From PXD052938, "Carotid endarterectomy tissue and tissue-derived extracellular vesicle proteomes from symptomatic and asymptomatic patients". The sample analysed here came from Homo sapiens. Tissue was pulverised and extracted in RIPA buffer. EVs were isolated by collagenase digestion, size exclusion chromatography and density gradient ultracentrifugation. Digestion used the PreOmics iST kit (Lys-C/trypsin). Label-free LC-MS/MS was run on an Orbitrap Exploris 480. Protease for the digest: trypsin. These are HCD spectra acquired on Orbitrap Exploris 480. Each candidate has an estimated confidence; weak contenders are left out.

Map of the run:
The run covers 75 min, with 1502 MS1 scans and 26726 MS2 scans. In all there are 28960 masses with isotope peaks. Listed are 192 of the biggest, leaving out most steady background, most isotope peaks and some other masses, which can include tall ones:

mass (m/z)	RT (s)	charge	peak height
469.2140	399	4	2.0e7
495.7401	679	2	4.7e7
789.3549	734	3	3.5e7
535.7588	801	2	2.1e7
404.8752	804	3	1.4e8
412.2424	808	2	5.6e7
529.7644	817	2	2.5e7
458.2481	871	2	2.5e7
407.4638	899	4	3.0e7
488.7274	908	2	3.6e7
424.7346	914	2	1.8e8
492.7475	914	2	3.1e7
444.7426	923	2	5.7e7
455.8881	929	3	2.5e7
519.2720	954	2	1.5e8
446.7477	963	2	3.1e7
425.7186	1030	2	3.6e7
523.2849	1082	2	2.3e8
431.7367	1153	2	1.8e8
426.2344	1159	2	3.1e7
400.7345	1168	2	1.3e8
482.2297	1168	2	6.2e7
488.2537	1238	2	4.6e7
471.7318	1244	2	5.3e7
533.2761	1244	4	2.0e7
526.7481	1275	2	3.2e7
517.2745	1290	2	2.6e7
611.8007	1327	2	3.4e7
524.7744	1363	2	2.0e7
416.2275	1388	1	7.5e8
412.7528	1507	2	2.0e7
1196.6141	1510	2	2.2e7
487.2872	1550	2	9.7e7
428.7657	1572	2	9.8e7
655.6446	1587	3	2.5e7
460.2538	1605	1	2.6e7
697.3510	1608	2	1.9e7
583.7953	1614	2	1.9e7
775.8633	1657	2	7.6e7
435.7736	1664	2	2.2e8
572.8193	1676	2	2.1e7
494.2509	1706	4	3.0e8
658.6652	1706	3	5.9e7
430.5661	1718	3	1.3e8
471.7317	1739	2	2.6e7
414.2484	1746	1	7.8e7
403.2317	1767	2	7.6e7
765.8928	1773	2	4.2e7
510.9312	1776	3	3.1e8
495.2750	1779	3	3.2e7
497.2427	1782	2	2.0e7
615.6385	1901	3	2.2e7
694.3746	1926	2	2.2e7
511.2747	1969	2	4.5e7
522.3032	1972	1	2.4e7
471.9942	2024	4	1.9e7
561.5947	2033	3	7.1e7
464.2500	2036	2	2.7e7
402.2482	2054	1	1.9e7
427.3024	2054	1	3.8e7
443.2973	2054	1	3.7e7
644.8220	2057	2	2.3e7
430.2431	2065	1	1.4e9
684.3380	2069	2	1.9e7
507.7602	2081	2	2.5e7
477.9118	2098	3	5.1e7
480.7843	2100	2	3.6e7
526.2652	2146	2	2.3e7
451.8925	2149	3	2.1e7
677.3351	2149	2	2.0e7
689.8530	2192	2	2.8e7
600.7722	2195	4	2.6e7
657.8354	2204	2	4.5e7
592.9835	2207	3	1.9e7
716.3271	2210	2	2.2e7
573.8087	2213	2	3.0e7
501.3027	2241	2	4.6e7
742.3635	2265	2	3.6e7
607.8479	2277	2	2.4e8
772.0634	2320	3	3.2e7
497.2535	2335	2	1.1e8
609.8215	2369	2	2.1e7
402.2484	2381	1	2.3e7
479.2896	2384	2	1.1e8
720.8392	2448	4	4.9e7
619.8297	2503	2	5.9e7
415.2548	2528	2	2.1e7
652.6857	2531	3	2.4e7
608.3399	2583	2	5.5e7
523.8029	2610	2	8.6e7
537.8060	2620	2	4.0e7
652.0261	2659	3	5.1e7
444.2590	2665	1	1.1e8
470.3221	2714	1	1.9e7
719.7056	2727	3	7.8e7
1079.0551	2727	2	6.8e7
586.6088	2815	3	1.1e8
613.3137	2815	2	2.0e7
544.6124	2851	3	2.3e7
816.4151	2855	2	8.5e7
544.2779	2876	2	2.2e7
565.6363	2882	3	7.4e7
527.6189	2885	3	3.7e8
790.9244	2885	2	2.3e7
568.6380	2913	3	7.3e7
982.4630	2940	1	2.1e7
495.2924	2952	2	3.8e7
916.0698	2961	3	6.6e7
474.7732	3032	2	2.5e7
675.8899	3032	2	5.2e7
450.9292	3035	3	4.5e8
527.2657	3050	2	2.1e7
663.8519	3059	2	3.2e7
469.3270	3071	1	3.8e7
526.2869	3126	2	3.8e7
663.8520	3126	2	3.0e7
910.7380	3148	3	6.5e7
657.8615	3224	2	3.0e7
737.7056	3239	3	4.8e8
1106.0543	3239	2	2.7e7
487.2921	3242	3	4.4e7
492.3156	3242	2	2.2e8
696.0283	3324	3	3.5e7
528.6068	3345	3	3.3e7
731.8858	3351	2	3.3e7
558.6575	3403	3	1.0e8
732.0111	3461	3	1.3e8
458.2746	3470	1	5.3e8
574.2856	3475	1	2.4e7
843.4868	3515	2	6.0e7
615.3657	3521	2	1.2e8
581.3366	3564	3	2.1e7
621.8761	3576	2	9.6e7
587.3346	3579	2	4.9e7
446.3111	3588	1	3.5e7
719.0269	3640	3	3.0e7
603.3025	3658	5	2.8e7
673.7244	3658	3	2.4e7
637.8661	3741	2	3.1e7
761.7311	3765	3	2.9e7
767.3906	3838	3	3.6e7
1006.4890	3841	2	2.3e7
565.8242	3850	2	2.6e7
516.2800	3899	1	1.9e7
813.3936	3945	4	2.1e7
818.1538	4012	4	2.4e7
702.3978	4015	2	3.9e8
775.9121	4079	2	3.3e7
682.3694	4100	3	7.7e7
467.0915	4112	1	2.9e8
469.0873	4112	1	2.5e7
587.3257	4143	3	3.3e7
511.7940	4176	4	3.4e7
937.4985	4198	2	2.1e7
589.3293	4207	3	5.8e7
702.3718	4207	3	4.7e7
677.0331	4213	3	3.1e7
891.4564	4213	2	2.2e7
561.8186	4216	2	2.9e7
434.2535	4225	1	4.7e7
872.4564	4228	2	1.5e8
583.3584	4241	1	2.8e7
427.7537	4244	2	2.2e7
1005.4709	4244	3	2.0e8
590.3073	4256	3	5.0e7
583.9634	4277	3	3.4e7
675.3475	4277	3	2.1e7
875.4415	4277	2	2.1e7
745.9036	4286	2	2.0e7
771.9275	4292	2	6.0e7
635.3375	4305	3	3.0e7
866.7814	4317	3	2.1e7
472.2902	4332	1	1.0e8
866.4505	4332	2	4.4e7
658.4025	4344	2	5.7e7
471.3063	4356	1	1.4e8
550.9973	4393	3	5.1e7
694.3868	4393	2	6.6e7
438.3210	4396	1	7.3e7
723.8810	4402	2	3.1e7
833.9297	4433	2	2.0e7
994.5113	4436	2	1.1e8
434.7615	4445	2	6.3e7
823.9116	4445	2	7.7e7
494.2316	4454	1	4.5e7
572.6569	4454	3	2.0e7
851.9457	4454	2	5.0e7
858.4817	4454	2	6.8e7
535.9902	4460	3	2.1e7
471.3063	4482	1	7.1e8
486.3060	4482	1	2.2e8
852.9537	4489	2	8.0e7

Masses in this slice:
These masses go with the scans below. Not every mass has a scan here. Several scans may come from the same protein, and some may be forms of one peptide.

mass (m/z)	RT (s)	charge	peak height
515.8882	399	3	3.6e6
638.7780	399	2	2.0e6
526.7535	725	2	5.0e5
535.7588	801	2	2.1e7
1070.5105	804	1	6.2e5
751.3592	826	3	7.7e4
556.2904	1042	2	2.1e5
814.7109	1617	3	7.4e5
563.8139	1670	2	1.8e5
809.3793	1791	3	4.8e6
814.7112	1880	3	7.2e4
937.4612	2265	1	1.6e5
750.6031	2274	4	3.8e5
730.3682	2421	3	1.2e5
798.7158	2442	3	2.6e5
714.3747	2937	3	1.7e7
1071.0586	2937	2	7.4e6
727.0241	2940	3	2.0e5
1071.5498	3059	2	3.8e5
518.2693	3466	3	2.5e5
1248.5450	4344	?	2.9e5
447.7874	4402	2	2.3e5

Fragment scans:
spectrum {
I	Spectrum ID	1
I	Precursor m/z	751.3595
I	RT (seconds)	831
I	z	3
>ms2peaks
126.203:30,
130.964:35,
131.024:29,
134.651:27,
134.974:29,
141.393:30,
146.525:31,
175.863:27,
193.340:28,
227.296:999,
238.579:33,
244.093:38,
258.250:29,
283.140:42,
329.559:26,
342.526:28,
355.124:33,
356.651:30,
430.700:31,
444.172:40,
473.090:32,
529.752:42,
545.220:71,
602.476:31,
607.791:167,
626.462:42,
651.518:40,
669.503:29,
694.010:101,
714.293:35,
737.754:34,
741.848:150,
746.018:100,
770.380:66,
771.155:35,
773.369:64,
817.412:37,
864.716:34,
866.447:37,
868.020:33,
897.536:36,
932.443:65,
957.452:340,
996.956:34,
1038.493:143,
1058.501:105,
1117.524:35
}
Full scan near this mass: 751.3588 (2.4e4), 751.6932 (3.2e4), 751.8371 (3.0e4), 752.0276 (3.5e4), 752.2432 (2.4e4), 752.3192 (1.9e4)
Match: GDVGIRGDPGNPGQDSQERGP[+15.9949]K (outside chance)
From: Collagen alpha-3(VI) chain (COL6A3, P12111), if the peptide is right
Fragment ions: y11++ (607.791), y20+++ (694.010), y14++ (741.848), b8 (770.380), y7 (817.412), y8 (932.443), b20++ (996.956), b11 (1038.493), y10 (1117.524)

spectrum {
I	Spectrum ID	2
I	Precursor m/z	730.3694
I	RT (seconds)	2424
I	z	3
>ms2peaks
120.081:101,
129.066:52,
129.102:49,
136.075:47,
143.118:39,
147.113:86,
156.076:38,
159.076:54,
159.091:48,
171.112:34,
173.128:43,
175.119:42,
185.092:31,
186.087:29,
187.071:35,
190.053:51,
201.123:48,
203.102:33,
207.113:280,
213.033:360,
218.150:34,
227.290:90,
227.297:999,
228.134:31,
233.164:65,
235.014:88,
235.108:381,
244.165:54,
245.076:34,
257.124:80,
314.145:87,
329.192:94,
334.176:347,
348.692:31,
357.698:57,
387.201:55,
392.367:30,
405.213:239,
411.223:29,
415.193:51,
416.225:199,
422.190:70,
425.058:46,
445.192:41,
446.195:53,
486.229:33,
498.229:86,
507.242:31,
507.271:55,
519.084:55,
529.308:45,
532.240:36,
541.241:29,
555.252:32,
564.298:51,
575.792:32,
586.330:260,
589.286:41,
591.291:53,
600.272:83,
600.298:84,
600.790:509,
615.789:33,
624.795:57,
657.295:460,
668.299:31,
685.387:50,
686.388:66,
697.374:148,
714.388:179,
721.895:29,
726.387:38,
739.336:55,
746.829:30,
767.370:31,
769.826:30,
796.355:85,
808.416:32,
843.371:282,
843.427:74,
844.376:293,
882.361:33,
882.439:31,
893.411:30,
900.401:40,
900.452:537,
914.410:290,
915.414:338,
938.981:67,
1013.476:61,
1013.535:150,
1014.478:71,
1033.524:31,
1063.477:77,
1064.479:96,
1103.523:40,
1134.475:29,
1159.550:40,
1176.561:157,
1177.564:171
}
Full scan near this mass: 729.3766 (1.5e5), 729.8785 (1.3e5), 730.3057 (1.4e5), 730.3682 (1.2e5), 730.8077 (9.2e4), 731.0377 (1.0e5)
Match: GAQGP[+15.9949]AGP[+15.9949]AGPP[+15.9949]GLIGEQGISGPR (favoured)
From: Collagen alpha-3(VI) chain (COL6A3, P12111), if the peptide is right
Fragment ions: b2 (129.066), y1 (175.119), b3 (257.124), b4 (314.145), y3 (329.192), y7-H2O++ (348.692), y7++ (357.698), y4 (416.225), b6 (498.229), y10++ (507.271), y5 (529.308), b7 (555.252), y6 (586.330), b8 (668.299), y14++ (697.374), y7 (714.388), b9 (739.336), b10 (796.355), y8 (843.427), y9-H2O (882.439), b11 (893.411), y9 (900.452), y10 (1013.535), b13 (1063.477), b13 isotope (1064.479), b14 (1176.561), b14 isotope (1177.564)

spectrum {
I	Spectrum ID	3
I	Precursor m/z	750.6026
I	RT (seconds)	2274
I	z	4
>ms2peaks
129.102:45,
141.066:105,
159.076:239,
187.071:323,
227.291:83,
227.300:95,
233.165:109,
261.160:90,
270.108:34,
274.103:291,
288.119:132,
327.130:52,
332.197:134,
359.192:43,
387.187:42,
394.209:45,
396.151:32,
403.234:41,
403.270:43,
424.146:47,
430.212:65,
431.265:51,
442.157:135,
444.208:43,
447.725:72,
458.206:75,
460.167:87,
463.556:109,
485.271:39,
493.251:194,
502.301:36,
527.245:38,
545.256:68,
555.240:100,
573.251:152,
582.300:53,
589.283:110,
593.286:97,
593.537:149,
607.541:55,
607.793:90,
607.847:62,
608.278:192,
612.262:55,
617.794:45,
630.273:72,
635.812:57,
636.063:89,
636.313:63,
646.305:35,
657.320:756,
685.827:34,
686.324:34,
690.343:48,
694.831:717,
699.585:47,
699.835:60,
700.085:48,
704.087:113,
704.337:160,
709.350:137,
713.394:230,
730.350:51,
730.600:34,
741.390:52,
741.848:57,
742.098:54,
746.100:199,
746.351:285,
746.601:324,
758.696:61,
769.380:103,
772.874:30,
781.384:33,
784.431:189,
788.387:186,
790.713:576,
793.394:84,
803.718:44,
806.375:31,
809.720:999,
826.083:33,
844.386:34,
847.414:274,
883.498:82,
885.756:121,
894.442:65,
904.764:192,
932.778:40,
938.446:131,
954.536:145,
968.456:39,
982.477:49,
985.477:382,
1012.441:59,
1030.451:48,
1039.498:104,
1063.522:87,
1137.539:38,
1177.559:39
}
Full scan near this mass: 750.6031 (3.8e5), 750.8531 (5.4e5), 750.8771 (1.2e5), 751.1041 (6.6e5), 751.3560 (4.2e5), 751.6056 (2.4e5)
Match: GETGDLGPM[+15.9949]GVPGRDGVPGGPGETGKN[+0.9840]GGFGR (favoured); else GETGDLGP[+15.9949]MGVPGRDGVPGGPGETGKN[+0.9840]GGFGR (outside chance)
Same sequence; the site is what is uncertain.
From: Collagen alpha-3(VI) chain (COL6A3, P12111)
Fragment ions for the leading candidate: a2 (159.076), b2 (187.071), b3-H2O (270.108), int TGD (274.103), b3 (288.119), b4-H2O (327.130), int TGDL (387.187), b5-H2O (442.157), y9++ (447.725), b5 (460.167), y15+++ (463.556), y5 (493.251), a6 (545.256), b6-H2O (555.240), b6 (573.251), int PGRDGV (582.300), y12++ (589.283), y6 (608.278), b7-H2O (612.262), y13++ (617.794), b7 (630.273), y14++ (646.305), y21+++ (657.320), y15-H2O++ (685.827), y15-NH3++ (686.324), y22+++ (690.343), y15++ (694.831), y30++++ (704.087), y30++++ isotope (704.337), y23+++ (709.350), precursor-H2O++++ (746.100), precursor-NH3++++ (746.351), precursor-NH3++++ isotope (746.601), y17++ (772.874), y25+++ (790.713), y8 (793.394), b17++ (806.375), y26+++ (809.720), y27+++ (847.414), y28+++ (885.756), y9 (894.442), y29+++ (904.764), y30+++ (938.446), y21++ (985.477), b11-H2O (1012.441), b11 (1030.451), y23++ (1063.522), y12 (1177.559)

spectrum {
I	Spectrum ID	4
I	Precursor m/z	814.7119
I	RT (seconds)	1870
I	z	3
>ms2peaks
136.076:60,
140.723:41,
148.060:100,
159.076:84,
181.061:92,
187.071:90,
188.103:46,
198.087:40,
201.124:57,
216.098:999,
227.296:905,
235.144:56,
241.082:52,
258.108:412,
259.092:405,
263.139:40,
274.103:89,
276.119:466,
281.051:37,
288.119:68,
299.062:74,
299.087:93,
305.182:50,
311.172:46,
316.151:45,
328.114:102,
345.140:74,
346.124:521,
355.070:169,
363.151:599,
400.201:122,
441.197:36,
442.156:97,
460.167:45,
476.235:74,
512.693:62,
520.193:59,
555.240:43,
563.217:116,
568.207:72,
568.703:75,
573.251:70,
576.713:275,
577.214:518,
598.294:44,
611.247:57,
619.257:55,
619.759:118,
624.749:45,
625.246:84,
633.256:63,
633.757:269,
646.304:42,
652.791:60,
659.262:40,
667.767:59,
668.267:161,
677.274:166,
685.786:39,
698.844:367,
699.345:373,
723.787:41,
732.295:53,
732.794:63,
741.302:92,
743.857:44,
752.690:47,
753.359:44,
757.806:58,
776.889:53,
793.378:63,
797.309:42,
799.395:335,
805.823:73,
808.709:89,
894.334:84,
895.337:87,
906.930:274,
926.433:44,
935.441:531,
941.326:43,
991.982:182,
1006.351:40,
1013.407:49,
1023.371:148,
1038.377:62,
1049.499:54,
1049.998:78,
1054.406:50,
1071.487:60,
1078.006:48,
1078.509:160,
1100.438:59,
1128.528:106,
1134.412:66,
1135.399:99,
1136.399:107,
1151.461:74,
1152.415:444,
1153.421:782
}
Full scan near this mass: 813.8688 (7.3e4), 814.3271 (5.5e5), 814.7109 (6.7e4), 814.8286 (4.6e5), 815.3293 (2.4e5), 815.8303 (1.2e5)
Match: GETGDLGP[+15.9949]M[+15.9949]GVP[+15.9949]GRDGVPGGPGETGK (uncertain)
From: Collagen alpha-3(VI) chain (COL6A3, P12111), if the peptide is right
Fragment ions: a2 (159.076), b2 (187.071), b3 (288.119), y3 (305.182), b4 (345.140), y9++ (400.201), b5-H2O (442.156), b5 (460.167), b6-H2O (555.240), b6 (573.251), y15++ (698.844), y15++ isotope (699.345), y24+++ (752.690), y17++ (776.889), precursor-CH4SO+++ (793.378), y9 (799.395), precursor-H2O+++ (808.709), y19++ (906.930), y20-H2O++ (926.433), y20++ (935.441), y21++ (991.982), y22++ (1049.499), y22++ isotope (1049.998), y23++ (1078.006), y24++ (1128.528)

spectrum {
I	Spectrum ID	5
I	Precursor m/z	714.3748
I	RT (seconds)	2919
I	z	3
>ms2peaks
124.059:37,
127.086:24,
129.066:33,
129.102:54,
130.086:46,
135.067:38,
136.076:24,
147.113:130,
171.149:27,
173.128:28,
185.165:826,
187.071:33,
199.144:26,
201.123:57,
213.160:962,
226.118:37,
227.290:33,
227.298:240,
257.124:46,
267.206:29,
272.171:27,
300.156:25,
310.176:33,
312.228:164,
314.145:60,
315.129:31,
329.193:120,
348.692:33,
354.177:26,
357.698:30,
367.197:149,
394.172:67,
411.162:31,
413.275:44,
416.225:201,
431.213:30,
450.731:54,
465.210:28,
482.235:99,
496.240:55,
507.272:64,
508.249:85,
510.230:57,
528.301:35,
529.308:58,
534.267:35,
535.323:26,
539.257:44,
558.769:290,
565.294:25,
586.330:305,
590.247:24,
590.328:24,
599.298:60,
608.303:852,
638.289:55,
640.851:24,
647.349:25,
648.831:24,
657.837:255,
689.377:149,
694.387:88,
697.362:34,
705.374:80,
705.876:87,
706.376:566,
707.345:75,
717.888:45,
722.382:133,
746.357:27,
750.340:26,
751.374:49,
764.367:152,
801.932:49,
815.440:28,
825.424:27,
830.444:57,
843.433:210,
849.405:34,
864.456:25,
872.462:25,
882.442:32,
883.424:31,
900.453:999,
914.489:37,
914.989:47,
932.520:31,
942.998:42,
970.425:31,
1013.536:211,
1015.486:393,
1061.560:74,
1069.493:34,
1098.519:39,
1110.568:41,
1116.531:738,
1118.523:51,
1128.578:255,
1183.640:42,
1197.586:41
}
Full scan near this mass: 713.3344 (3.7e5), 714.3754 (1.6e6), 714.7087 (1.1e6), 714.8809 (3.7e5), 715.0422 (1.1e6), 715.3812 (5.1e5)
Match: GAQGPAGPAGPPGLIGEQGISGPR (secure)
From: Collagen alpha-3(VI) chain (COL6A3, P12111)
Fragment ions: b2 (129.066), int GPA (226.118), b3 (257.124), y2 (272.171), int IGE (300.156), b4 (314.145), int GEQ (315.129), y3 (329.193), y7-H2O++ (348.692), int AQGP (354.177), y7++ (357.698), b5-NH3 (394.172), y4 (416.225), y9++ (450.731), b6-NH3 (465.210), b6 (482.235), y10++ (507.272), y5 (529.308), int PPGLIG (535.323), b7 (539.257), y6 (586.330), y13++ (640.851), y14++ (689.377), y7-NH3 (697.362), b9 (707.345), y15++ (717.888), b10-H2O (746.357), b10 (764.367), y17++ (801.932), y8-H2O (825.424), y18++ (830.444), y8 (843.433), y9-H2O (882.442), y9-NH3 (883.424), y9 (900.453), y20++ (914.489), y20++ isotope (914.989), y21++ (942.998), y10 (1013.536), b13 (1015.486), b14-H2O (1110.568), b14 (1128.578), y12 (1183.640)

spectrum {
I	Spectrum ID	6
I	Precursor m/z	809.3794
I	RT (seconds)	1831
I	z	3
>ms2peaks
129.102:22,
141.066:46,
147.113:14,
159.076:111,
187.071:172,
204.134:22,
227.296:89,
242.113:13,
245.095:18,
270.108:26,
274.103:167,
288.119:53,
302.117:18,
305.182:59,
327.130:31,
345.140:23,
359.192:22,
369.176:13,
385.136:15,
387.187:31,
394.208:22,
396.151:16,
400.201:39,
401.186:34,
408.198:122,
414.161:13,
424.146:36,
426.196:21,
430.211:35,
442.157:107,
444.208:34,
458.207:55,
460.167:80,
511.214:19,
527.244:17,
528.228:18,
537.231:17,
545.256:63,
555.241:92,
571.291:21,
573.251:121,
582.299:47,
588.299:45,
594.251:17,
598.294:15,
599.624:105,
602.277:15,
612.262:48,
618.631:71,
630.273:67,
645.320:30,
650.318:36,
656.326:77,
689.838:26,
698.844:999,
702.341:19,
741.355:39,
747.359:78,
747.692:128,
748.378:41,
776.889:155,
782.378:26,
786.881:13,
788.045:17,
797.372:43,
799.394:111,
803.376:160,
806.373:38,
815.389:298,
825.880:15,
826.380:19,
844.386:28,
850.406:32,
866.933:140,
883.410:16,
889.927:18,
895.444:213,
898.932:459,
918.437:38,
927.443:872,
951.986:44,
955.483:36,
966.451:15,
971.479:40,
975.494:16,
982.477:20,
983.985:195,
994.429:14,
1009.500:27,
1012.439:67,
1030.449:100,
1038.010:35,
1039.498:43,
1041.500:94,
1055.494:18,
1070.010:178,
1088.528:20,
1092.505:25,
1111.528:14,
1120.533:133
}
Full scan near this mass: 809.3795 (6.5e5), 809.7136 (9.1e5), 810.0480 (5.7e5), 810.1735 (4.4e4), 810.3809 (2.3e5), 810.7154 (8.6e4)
Match: GETGDLGPM[+15.9949]GVPGRDGVP[+15.9949]GGPGETGK (probable)
From: Collagen alpha-3(VI) chain (COL6A3, P12111)
Fragment ions: y1-H2O (129.102), y1 (147.113), a2 (159.076), b2 (187.071), y2 (204.134), int PM[+15.9949] (245.095), b3-H2O (270.108), int TGD (274.103), b3 (288.119), int GPM[+15.9949] (302.117), y3 (305.182), b4-H2O (327.130), b4 (345.140), int TGDL (387.187), int PM[+15.9949]GV (401.186), y9++ (408.198), b5-H2O (442.157), b5 (460.167), int P[+15.9949]GGPGE (511.214), a6 (545.256), b6-H2O (555.241), b6 (573.251), int PGRDGV (582.299), y6 (588.299), a7 (602.277), b7-H2O (612.262), b7 (630.273), y7 (645.320), y14++ (650.318), y15-H2O++ (689.838), y15++ (698.844), y8 (702.341), y24+++ (747.359), y24+++ isotope (747.692), y16++ (748.378), y17++ (776.889), precursor-CH4SO+++ (788.045), y9-H2O (797.372), precursor-H2O+++ (803.376), b17++ (806.373), y9 (815.389), y18++ (850.406), y19-CH4SO++ (866.933), y19-H2O++ (889.927), y20-CH4SO++ (895.444), y19++ (898.932), y20-H2O++ (918.437), y20++ (927.443), y21-CH4SO++ (951.986), b11-CH4SO (966.451), y11 (971.479), y21++ (983.985), y22-CH4SO++ (1009.500), b11-H2O (1012.439), b11 (1030.449), y23-CH4SO++ (1038.010), y22++ (1041.500), y23++ (1070.010), y24-CH4SO++ (1088.528), y24-H2O++ (1111.528), y24++ (1120.533)

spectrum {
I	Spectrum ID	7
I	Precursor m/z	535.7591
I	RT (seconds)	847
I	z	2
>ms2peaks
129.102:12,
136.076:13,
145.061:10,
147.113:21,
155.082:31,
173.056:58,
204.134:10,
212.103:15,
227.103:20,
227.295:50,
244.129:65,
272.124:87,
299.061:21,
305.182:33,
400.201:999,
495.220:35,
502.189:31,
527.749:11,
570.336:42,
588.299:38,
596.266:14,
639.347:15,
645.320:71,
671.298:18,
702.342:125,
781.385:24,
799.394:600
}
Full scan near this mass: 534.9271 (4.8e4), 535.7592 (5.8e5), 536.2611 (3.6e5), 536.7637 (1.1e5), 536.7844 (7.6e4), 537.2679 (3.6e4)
Compared with scan 6, the neutral mass is about 1355.61 Da lighter. Shared peaks include scan 6's y1, y2, y3, y6, y7 and y8.
Match: DGVPGGPGETGK (secure)
From: Collagen alpha-3(VI) chain (COL6A3, P12111)
Fragment ions: y1-H2O (129.102), a2 (145.061), y1 (147.113), int PG (155.082), b2 (173.056), y2 (204.134), int PGG (212.103), a3 (244.129), b3 (272.124), y3 (305.182), y9++ (400.201), int PGGPGE (495.220), y6 (588.299), y7 (645.320), y8 (702.342), y9-H2O (781.385), y9 (799.394)

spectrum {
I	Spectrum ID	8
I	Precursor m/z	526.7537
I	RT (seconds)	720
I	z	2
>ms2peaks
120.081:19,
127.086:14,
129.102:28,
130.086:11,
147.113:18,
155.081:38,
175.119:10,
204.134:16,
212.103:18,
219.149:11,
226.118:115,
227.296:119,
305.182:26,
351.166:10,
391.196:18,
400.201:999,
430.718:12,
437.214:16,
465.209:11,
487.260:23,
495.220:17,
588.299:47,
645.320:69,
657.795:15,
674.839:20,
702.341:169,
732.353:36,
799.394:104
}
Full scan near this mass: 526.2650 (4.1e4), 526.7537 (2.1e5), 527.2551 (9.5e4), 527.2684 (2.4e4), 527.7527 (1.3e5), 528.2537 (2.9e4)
Against scan 7, the neutral mass is about 18.01 Da lighter. Recurring here: scan 7's y1, y2, y3, y6, y7, y8, y9 and y9++.
Match: D[-18.0106]GVPGGPGETGK (probable)
From: Collagen alpha-3(VI) chain (COL6A3, P12111)
Fragment ions: int PG-CO (127.086), y1-H2O (129.102), y1-NH3 (130.086), y1 (147.113), int PG (155.081), y2 (204.134), int PGG (212.103), a3 (226.118), y3 (305.182), b4 (351.166), y9-H2O++ (391.196), y9++ (400.201), a6 (437.214), b6 (465.209), int PGGPGE (495.220), y6 (588.299), y7 (645.320), y8 (702.341), y9 (799.394)

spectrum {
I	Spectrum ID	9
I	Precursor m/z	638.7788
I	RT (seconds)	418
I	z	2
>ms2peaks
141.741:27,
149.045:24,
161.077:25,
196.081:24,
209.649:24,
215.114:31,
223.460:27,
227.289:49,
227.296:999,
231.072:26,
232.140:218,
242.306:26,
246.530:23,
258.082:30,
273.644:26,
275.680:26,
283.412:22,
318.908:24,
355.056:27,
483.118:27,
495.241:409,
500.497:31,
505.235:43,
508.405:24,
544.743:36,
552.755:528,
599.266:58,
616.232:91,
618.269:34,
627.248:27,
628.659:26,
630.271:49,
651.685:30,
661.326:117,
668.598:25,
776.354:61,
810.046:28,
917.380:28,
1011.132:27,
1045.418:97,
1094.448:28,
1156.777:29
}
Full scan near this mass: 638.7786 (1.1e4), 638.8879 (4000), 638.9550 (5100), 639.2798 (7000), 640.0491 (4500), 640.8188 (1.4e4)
Match: GDDGRDGVGSEGR (secure)
From: Collagen alpha-3(VI) chain (COL6A3, P12111)
Fragment ions: y2-NH3 (215.114), y2 (232.140), y10++ (495.241), y5 (505.235), y11++ (552.755), b6 (616.232), precursor-NH3++ (630.271), y7 (661.326), y8 (776.354), b11 (1045.418)

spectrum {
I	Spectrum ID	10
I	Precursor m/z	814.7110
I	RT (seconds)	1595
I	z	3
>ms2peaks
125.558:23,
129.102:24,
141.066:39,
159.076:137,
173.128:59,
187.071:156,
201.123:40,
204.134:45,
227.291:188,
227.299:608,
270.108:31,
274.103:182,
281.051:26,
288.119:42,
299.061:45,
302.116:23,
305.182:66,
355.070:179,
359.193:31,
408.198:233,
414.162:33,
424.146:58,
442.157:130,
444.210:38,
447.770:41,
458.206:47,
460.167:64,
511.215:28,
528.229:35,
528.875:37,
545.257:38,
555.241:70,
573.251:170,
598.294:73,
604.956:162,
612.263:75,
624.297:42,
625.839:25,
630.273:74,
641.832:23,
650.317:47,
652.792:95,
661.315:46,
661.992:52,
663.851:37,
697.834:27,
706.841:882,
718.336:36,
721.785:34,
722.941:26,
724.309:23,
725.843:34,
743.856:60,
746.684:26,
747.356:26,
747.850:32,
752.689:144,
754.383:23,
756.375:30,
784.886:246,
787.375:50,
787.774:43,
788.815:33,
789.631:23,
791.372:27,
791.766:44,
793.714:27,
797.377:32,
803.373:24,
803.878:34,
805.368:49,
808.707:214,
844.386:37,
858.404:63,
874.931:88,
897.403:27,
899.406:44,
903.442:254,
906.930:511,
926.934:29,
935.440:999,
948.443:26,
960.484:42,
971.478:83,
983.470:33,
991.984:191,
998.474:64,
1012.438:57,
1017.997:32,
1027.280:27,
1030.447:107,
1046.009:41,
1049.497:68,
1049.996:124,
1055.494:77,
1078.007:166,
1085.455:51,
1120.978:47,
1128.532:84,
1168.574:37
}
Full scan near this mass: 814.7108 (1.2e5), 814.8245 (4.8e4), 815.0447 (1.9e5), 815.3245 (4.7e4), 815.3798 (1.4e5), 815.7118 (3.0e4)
Compared with scan 6, this peptide measures about 15.99 Da heavier. Shared peaks include scan 6's b6, b7, b11, y2, y3, y9++, y11 and y14++. Moved by the same mass, divided by the ion's charge: scan 6's y7 to 661.315, y8 to 718.336, y15++ to 706.841, y16++ to 756.375, y17++ to 784.886.
Match: GETGDLGPM[+15.9949]GVP[+15.9949]GRDGVPGGP[+15.9949]GETGK (favoured)
From: Collagen alpha-3(VI) chain (COL6A3, P12111), if the peptide is right
Fragment ions: y1-H2O (129.102), a2 (159.076), b2 (187.071), y2 (204.134), b3-H2O (270.108), int TGD (274.103), b3 (288.119), int GPM[+15.9949] (302.116), y3 (305.182), y9++ (408.198), b5-H2O (442.157), b5 (460.167), int PGGP[+15.9949]GE (511.215), a6 (545.257), b6-H2O (555.241), b6 (573.251), int P[+15.9949]GRDGV (598.294), b7-H2O (612.263), b7 (630.273), y14++ (650.317), y7 (661.315), y15-H2O++ (697.834), y15++ (706.841), y8 (718.336), y24+++ (752.689), y16++ (756.375), y17++ (784.886), y9-H2O (797.377), b17-H2O++ (805.368), precursor-H2O+++ (808.707), y18++ (858.404), y19-CH4SO++ (874.931), y20-CH4SO++ (903.442), y19++ (906.930), y20-NH3++ (926.934), y20++ (935.440), y11 (971.478), y21-NH3++ (983.470), y21++ (991.984), b11-H2O (1012.438), b11 (1030.447), y23-CH4SO++ (1046.009), y22++ (1049.497), y22++ isotope (1049.996), y23++ (1078.007), y24++ (1128.532)

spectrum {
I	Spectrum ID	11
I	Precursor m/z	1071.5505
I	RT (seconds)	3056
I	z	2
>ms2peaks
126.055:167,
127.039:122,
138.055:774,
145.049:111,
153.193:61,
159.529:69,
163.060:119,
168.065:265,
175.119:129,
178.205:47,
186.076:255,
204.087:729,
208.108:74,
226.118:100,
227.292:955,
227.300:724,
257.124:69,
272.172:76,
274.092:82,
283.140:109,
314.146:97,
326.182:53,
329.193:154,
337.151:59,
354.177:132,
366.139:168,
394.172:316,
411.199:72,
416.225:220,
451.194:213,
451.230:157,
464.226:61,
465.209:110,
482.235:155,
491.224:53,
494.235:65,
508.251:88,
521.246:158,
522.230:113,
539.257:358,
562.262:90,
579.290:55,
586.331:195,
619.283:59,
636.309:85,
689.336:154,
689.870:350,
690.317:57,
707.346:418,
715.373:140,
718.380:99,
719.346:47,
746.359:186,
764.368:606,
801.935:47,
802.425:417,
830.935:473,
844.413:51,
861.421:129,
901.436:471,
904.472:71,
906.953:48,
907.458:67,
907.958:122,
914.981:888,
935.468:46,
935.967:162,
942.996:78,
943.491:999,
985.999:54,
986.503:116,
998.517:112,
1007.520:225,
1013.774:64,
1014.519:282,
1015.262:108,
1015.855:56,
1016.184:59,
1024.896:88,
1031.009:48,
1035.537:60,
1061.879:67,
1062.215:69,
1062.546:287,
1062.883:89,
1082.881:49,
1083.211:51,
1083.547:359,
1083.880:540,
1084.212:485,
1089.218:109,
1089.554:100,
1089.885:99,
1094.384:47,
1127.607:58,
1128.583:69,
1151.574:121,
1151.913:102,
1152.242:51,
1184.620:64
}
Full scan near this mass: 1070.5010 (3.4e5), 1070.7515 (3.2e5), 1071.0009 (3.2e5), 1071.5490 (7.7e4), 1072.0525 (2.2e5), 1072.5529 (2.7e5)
Against scan 5, this peptide measures about 0.98 Da heavier. Shared peaks include that scan's b7, b9, b10, b14, y2, y3, y4 and y6. Shifted by that mass, divided by the ion's charge: scan 5's y8 to 844.413, y9 to 901.436, y10 to 1014.519, y12 to 1184.620, y14++ to 689.870.
Match: GAQGPAGPAGPPGLIGEQ[+0.9840]GISGPR (secure)
From: Collagen alpha-3(VI) chain (COL6A3, P12111)
Fragment ions: y1 (175.119), int GPA (226.118), b3 (257.124), y2 (272.172), int QGP (283.140), b4 (314.146), y3 (329.193), int AQGP (354.177), b5-NH3 (394.172), b5 (411.199), y4 (416.225), int PAGPAG (451.230), b6-H2O (464.226), b6-NH3 (465.209), b6 (482.235), b7-H2O (521.246), b7-NH3 (522.230), b7 (539.257), y6 (586.331), b8-NH3 (619.283), b8 (636.309), b9-H2O (689.336), y14++ (689.870), b9-NH3 (690.317), b9 (707.346), y7 (715.373), y15++ (718.380), b10-H2O (746.359), b10 (764.368), y17++ (802.425), y18++ (830.935), y8 (844.413), b11 (861.421), y9 (901.436), y20++ (914.981), y21++ (943.491), y22-H2O++ (998.517), y22++ (1007.520), y10 (1014.519), precursor-H2O++ (1062.546), y11 (1127.607), b14 (1128.583), y12 (1184.620)

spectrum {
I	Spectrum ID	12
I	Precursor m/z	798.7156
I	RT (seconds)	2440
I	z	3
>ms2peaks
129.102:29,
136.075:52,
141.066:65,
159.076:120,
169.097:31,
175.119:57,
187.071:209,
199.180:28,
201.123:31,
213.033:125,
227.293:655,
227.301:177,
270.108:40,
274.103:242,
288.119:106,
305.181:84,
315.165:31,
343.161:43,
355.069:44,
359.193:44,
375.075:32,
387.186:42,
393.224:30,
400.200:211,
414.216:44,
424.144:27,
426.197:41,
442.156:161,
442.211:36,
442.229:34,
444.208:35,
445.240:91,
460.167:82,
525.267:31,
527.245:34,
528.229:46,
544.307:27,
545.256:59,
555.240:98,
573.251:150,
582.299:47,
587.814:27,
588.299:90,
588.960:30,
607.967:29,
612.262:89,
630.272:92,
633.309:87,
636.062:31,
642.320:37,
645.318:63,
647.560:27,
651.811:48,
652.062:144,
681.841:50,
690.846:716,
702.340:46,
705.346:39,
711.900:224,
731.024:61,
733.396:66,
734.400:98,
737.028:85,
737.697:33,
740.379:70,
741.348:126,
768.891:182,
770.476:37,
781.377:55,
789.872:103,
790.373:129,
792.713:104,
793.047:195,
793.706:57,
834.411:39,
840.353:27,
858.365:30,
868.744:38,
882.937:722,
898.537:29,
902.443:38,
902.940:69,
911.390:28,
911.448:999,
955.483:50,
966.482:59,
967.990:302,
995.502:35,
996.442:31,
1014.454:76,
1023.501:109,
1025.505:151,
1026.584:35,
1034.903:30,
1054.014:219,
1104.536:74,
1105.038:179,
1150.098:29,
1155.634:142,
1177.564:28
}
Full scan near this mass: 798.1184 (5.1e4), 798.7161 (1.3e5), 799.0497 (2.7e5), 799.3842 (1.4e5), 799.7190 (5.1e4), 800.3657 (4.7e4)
Compared with scan 6, the neutral mass is about 31.99 Da lighter. The peaks in common include that scan's b3, b5, b6, b7, y3, y6, y7 and y8. Shifted by that mass, divided by the ion's charge: scan 6's y18++ to 834.411, y19++ to 882.937, y20++ to 911.448, y21++ to 967.990, y22++ to 1025.505.
Match: GETGDLGPMGVPGRDGVPGGPGETGK (secure)
From: Collagen alpha-3(VI) chain (COL6A3, P12111)
Fragment ions: y1-H2O (129.102), a2 (159.076), b2 (187.071), b3-H2O (270.108), int TGD (274.103), b3 (288.119), y3 (305.181), y8-NH3++ (343.161), int TGDL (387.186), y9++ (400.200), b5-H2O (442.156), b5 (460.167), y12-NH3++ (527.245), a6 (545.256), b6-H2O (555.240), b6 (573.251), int PGRDGV (582.299), y6 (588.299), b7-H2O (612.262), b7 (630.272), y14-H2O++ (633.309), y14++ (642.320), y7 (645.318), y15-H2O++ (681.841), y15++ (690.846), y8 (702.340), y16++ (740.379), y17++ (768.891), y9-H2O (781.377), precursor-H2O+++ (792.713), precursor-NH3+++ (793.047), y18++ (834.411), b9-H2O (840.353), b9 (858.365), y19++ (882.937), y20-H2O++ (902.443), y20-NH3++ (902.940), y20++ (911.448), y11 (955.483), y21++ (967.990), b11-H2O (996.442), b11 (1014.454), y22++ (1025.505), y23++ (1054.014), y24++ (1104.536), y24++ isotope (1105.038)

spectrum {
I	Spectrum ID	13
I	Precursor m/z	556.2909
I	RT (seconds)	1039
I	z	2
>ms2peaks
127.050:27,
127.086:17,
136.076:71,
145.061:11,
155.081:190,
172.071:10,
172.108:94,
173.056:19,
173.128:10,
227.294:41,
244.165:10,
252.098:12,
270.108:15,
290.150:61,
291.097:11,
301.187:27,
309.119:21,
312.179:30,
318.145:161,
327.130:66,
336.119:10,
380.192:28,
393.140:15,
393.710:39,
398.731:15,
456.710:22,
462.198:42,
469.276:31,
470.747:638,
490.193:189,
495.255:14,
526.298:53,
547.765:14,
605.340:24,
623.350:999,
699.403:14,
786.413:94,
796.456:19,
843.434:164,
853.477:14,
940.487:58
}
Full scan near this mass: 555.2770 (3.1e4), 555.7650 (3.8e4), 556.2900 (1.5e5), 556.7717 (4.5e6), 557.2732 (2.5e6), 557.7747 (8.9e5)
Match: no confident match

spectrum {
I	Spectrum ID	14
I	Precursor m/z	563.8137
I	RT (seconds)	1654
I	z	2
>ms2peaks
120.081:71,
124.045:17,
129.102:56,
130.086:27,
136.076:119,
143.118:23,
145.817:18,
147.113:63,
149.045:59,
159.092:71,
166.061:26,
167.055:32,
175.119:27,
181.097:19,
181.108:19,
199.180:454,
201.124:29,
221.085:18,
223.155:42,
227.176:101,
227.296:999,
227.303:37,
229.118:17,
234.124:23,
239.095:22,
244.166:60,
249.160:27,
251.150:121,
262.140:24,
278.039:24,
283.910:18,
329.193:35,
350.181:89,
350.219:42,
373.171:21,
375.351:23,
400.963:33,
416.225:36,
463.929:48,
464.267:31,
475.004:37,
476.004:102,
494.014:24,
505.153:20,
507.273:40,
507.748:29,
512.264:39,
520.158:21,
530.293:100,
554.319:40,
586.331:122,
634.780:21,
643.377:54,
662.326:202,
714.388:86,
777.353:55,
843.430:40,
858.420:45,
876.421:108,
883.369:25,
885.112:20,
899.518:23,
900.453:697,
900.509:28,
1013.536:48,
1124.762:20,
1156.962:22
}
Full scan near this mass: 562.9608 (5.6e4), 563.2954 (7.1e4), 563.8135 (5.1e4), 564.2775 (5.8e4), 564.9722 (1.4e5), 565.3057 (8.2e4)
Compared with scan 5, the neutral mass is about 1014.49 Da lighter. The peaks in common include scan 5's y3, y4, y6, y8, y9, y10 and y10++.
Match: LIGEQGISGPR (secure)
From: Collagen alpha-3(VI) chain (COL6A3, P12111)
Fragment ions: y1 (175.119), a2 (199.180), b2 (227.176), y3 (329.193), y4 (416.225), y10++ (507.273), y6 (586.331), y7 (714.388), y8 (843.430), y9 (900.453), y10 (1013.536)

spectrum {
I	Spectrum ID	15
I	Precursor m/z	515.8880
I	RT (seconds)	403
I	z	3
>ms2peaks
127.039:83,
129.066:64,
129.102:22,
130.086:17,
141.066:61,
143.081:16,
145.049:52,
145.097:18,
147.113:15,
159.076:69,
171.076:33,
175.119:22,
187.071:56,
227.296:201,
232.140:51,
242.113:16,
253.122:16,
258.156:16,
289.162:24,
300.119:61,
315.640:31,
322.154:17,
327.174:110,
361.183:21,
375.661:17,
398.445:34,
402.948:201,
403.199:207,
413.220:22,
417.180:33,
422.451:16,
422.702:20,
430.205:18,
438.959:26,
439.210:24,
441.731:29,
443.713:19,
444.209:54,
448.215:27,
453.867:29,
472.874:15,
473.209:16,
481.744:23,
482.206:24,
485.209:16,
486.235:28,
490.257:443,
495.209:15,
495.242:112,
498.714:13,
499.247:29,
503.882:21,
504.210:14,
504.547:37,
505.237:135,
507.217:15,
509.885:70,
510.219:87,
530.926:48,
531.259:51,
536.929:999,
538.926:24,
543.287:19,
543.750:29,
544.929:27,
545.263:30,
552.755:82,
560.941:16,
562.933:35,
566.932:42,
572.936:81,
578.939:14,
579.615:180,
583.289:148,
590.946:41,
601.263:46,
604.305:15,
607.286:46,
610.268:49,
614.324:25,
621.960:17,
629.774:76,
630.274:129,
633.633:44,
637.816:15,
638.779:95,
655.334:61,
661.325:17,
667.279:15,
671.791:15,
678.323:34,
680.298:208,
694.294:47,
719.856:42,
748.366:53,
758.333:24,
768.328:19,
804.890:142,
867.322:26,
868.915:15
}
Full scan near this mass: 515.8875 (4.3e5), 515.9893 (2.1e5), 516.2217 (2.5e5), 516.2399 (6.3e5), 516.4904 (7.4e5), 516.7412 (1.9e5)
Match: GET[-18.0106]GDDGRDGVGSEGR (outside chance); else GETGD[-18.0106]DGRDGVGSEGR (outside chance); else GETGDD[-18.0106]GRDGVGSEGR (outside chance); else GETGDDGRD[-18.0106]GVGSEGR (outside chance)
Same sequence; the site is what is uncertain.
From: Collagen alpha-3(VI) chain (COL6A3, P12111)
Fragment ions for the leading candidate: a2 (159.076), y1 (175.119), b2 (187.071), y2 (232.140), a3 (242.113), y5++ (253.122), y3 (361.183), y4-H2O (430.205), y4 (448.215), y14+++ (453.867), y10-H2O++ (486.235), y10++ (495.242), y5 (505.237), precursor-H2O+++ (509.885), precursor-H2O+++ isotope (510.219), y11-H2O++ (543.750), y11++ (552.755), y12-H2O++ (601.263), y6 (604.305), y12++ (610.268), y13-H2O++ (629.774), y13++ (638.779), y7 (661.325), y14++ (680.298), b9-H2O (867.322)

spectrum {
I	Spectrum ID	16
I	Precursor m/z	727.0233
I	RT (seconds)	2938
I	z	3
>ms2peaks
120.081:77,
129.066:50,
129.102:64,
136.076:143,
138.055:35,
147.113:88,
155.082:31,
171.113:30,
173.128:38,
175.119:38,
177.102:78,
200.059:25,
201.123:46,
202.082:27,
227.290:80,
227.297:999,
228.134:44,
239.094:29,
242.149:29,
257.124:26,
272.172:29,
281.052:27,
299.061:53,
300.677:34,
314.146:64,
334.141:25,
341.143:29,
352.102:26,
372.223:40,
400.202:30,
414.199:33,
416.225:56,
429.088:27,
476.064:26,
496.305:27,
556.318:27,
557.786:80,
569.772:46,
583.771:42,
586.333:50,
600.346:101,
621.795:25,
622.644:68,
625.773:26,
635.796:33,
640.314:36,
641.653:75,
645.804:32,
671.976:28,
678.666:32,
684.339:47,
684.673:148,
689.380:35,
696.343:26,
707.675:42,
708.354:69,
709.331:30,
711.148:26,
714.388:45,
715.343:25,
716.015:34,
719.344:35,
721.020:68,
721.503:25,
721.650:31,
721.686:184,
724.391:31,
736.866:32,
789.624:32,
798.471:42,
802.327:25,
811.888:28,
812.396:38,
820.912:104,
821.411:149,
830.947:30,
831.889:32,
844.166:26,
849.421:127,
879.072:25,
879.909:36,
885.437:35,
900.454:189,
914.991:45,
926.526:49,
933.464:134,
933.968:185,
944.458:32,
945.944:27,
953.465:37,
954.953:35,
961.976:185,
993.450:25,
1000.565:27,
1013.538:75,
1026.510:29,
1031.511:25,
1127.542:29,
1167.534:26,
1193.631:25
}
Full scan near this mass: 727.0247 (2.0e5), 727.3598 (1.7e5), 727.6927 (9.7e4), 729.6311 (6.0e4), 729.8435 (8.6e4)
Match: not identified

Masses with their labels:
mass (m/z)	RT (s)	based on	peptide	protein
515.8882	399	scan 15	GET[-18.0106]GDDGRDGVGSEGR (site uncertain)	COL6A3
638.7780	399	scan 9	GDDGRDGVGSEGR	COL6A3
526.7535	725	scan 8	D[-18.0106]GVPGGPGETGK	COL6A3
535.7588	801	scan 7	DGVPGGPGETGK	COL6A3
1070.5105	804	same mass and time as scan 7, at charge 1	DGVPGGPGETGK	COL6A3
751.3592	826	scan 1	GDVGIRGDPGNPGQDSQERGP[+15.9949]K (only a guess)	COL6A3, if the peptide is right
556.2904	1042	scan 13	unknown	-
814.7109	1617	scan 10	GETGDLGPM[+15.9949]GVP[+15.9949]GRDGVPGGP[+15.9949]GETGK (uncertain)	COL6A3, if the peptide is right
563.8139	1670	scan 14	LIGEQGISGPR	COL6A3
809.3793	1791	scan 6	GETGDLGPM[+15.9949]GVPGRDGVP[+15.9949]GGPGETGK	COL6A3
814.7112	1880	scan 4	GETGDLGP[+15.9949]M[+15.9949]GVP[+15.9949]GRDGVPGGPGETGK (only a guess)	COL6A3, if the peptide is right
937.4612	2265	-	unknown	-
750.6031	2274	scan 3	GETGDLGPM[+15.9949]GVPGRDGVPGGPGETGKN[+0.9840]GGFGR (site uncertain)	COL6A3
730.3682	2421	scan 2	GAQGP[+15.9949]AGP[+15.9949]AGPP[+15.9949]GLIGEQGISGPR (uncertain)	COL6A3, if the peptide is right
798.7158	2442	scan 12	GETGDLGPMGVPGRDGVPGGPGETGK	COL6A3
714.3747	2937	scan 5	GAQGPAGPAGPPGLIGEQGISGPR	COL6A3
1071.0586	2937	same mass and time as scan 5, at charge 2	GAQGPAGPAGPPGLIGEQGISGPR	COL6A3
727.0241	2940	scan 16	unknown	-
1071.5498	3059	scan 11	GAQGPAGPAGPPGLIGEQ[+0.9840]GISGPR	COL6A3
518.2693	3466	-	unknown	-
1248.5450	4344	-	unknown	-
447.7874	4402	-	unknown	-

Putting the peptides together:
- Scans 3, 5, 6, 7, 8, 9, 11, 12, 14 and 15: 7 peptides of Collagen alpha-3(VI) chain (COL6A3, P12111). These scans cover residues 2171-2202, 2228-2251 and 2291-2306 of its 3177 residues. Scans 1, 2, 4 and 10 may belong here too.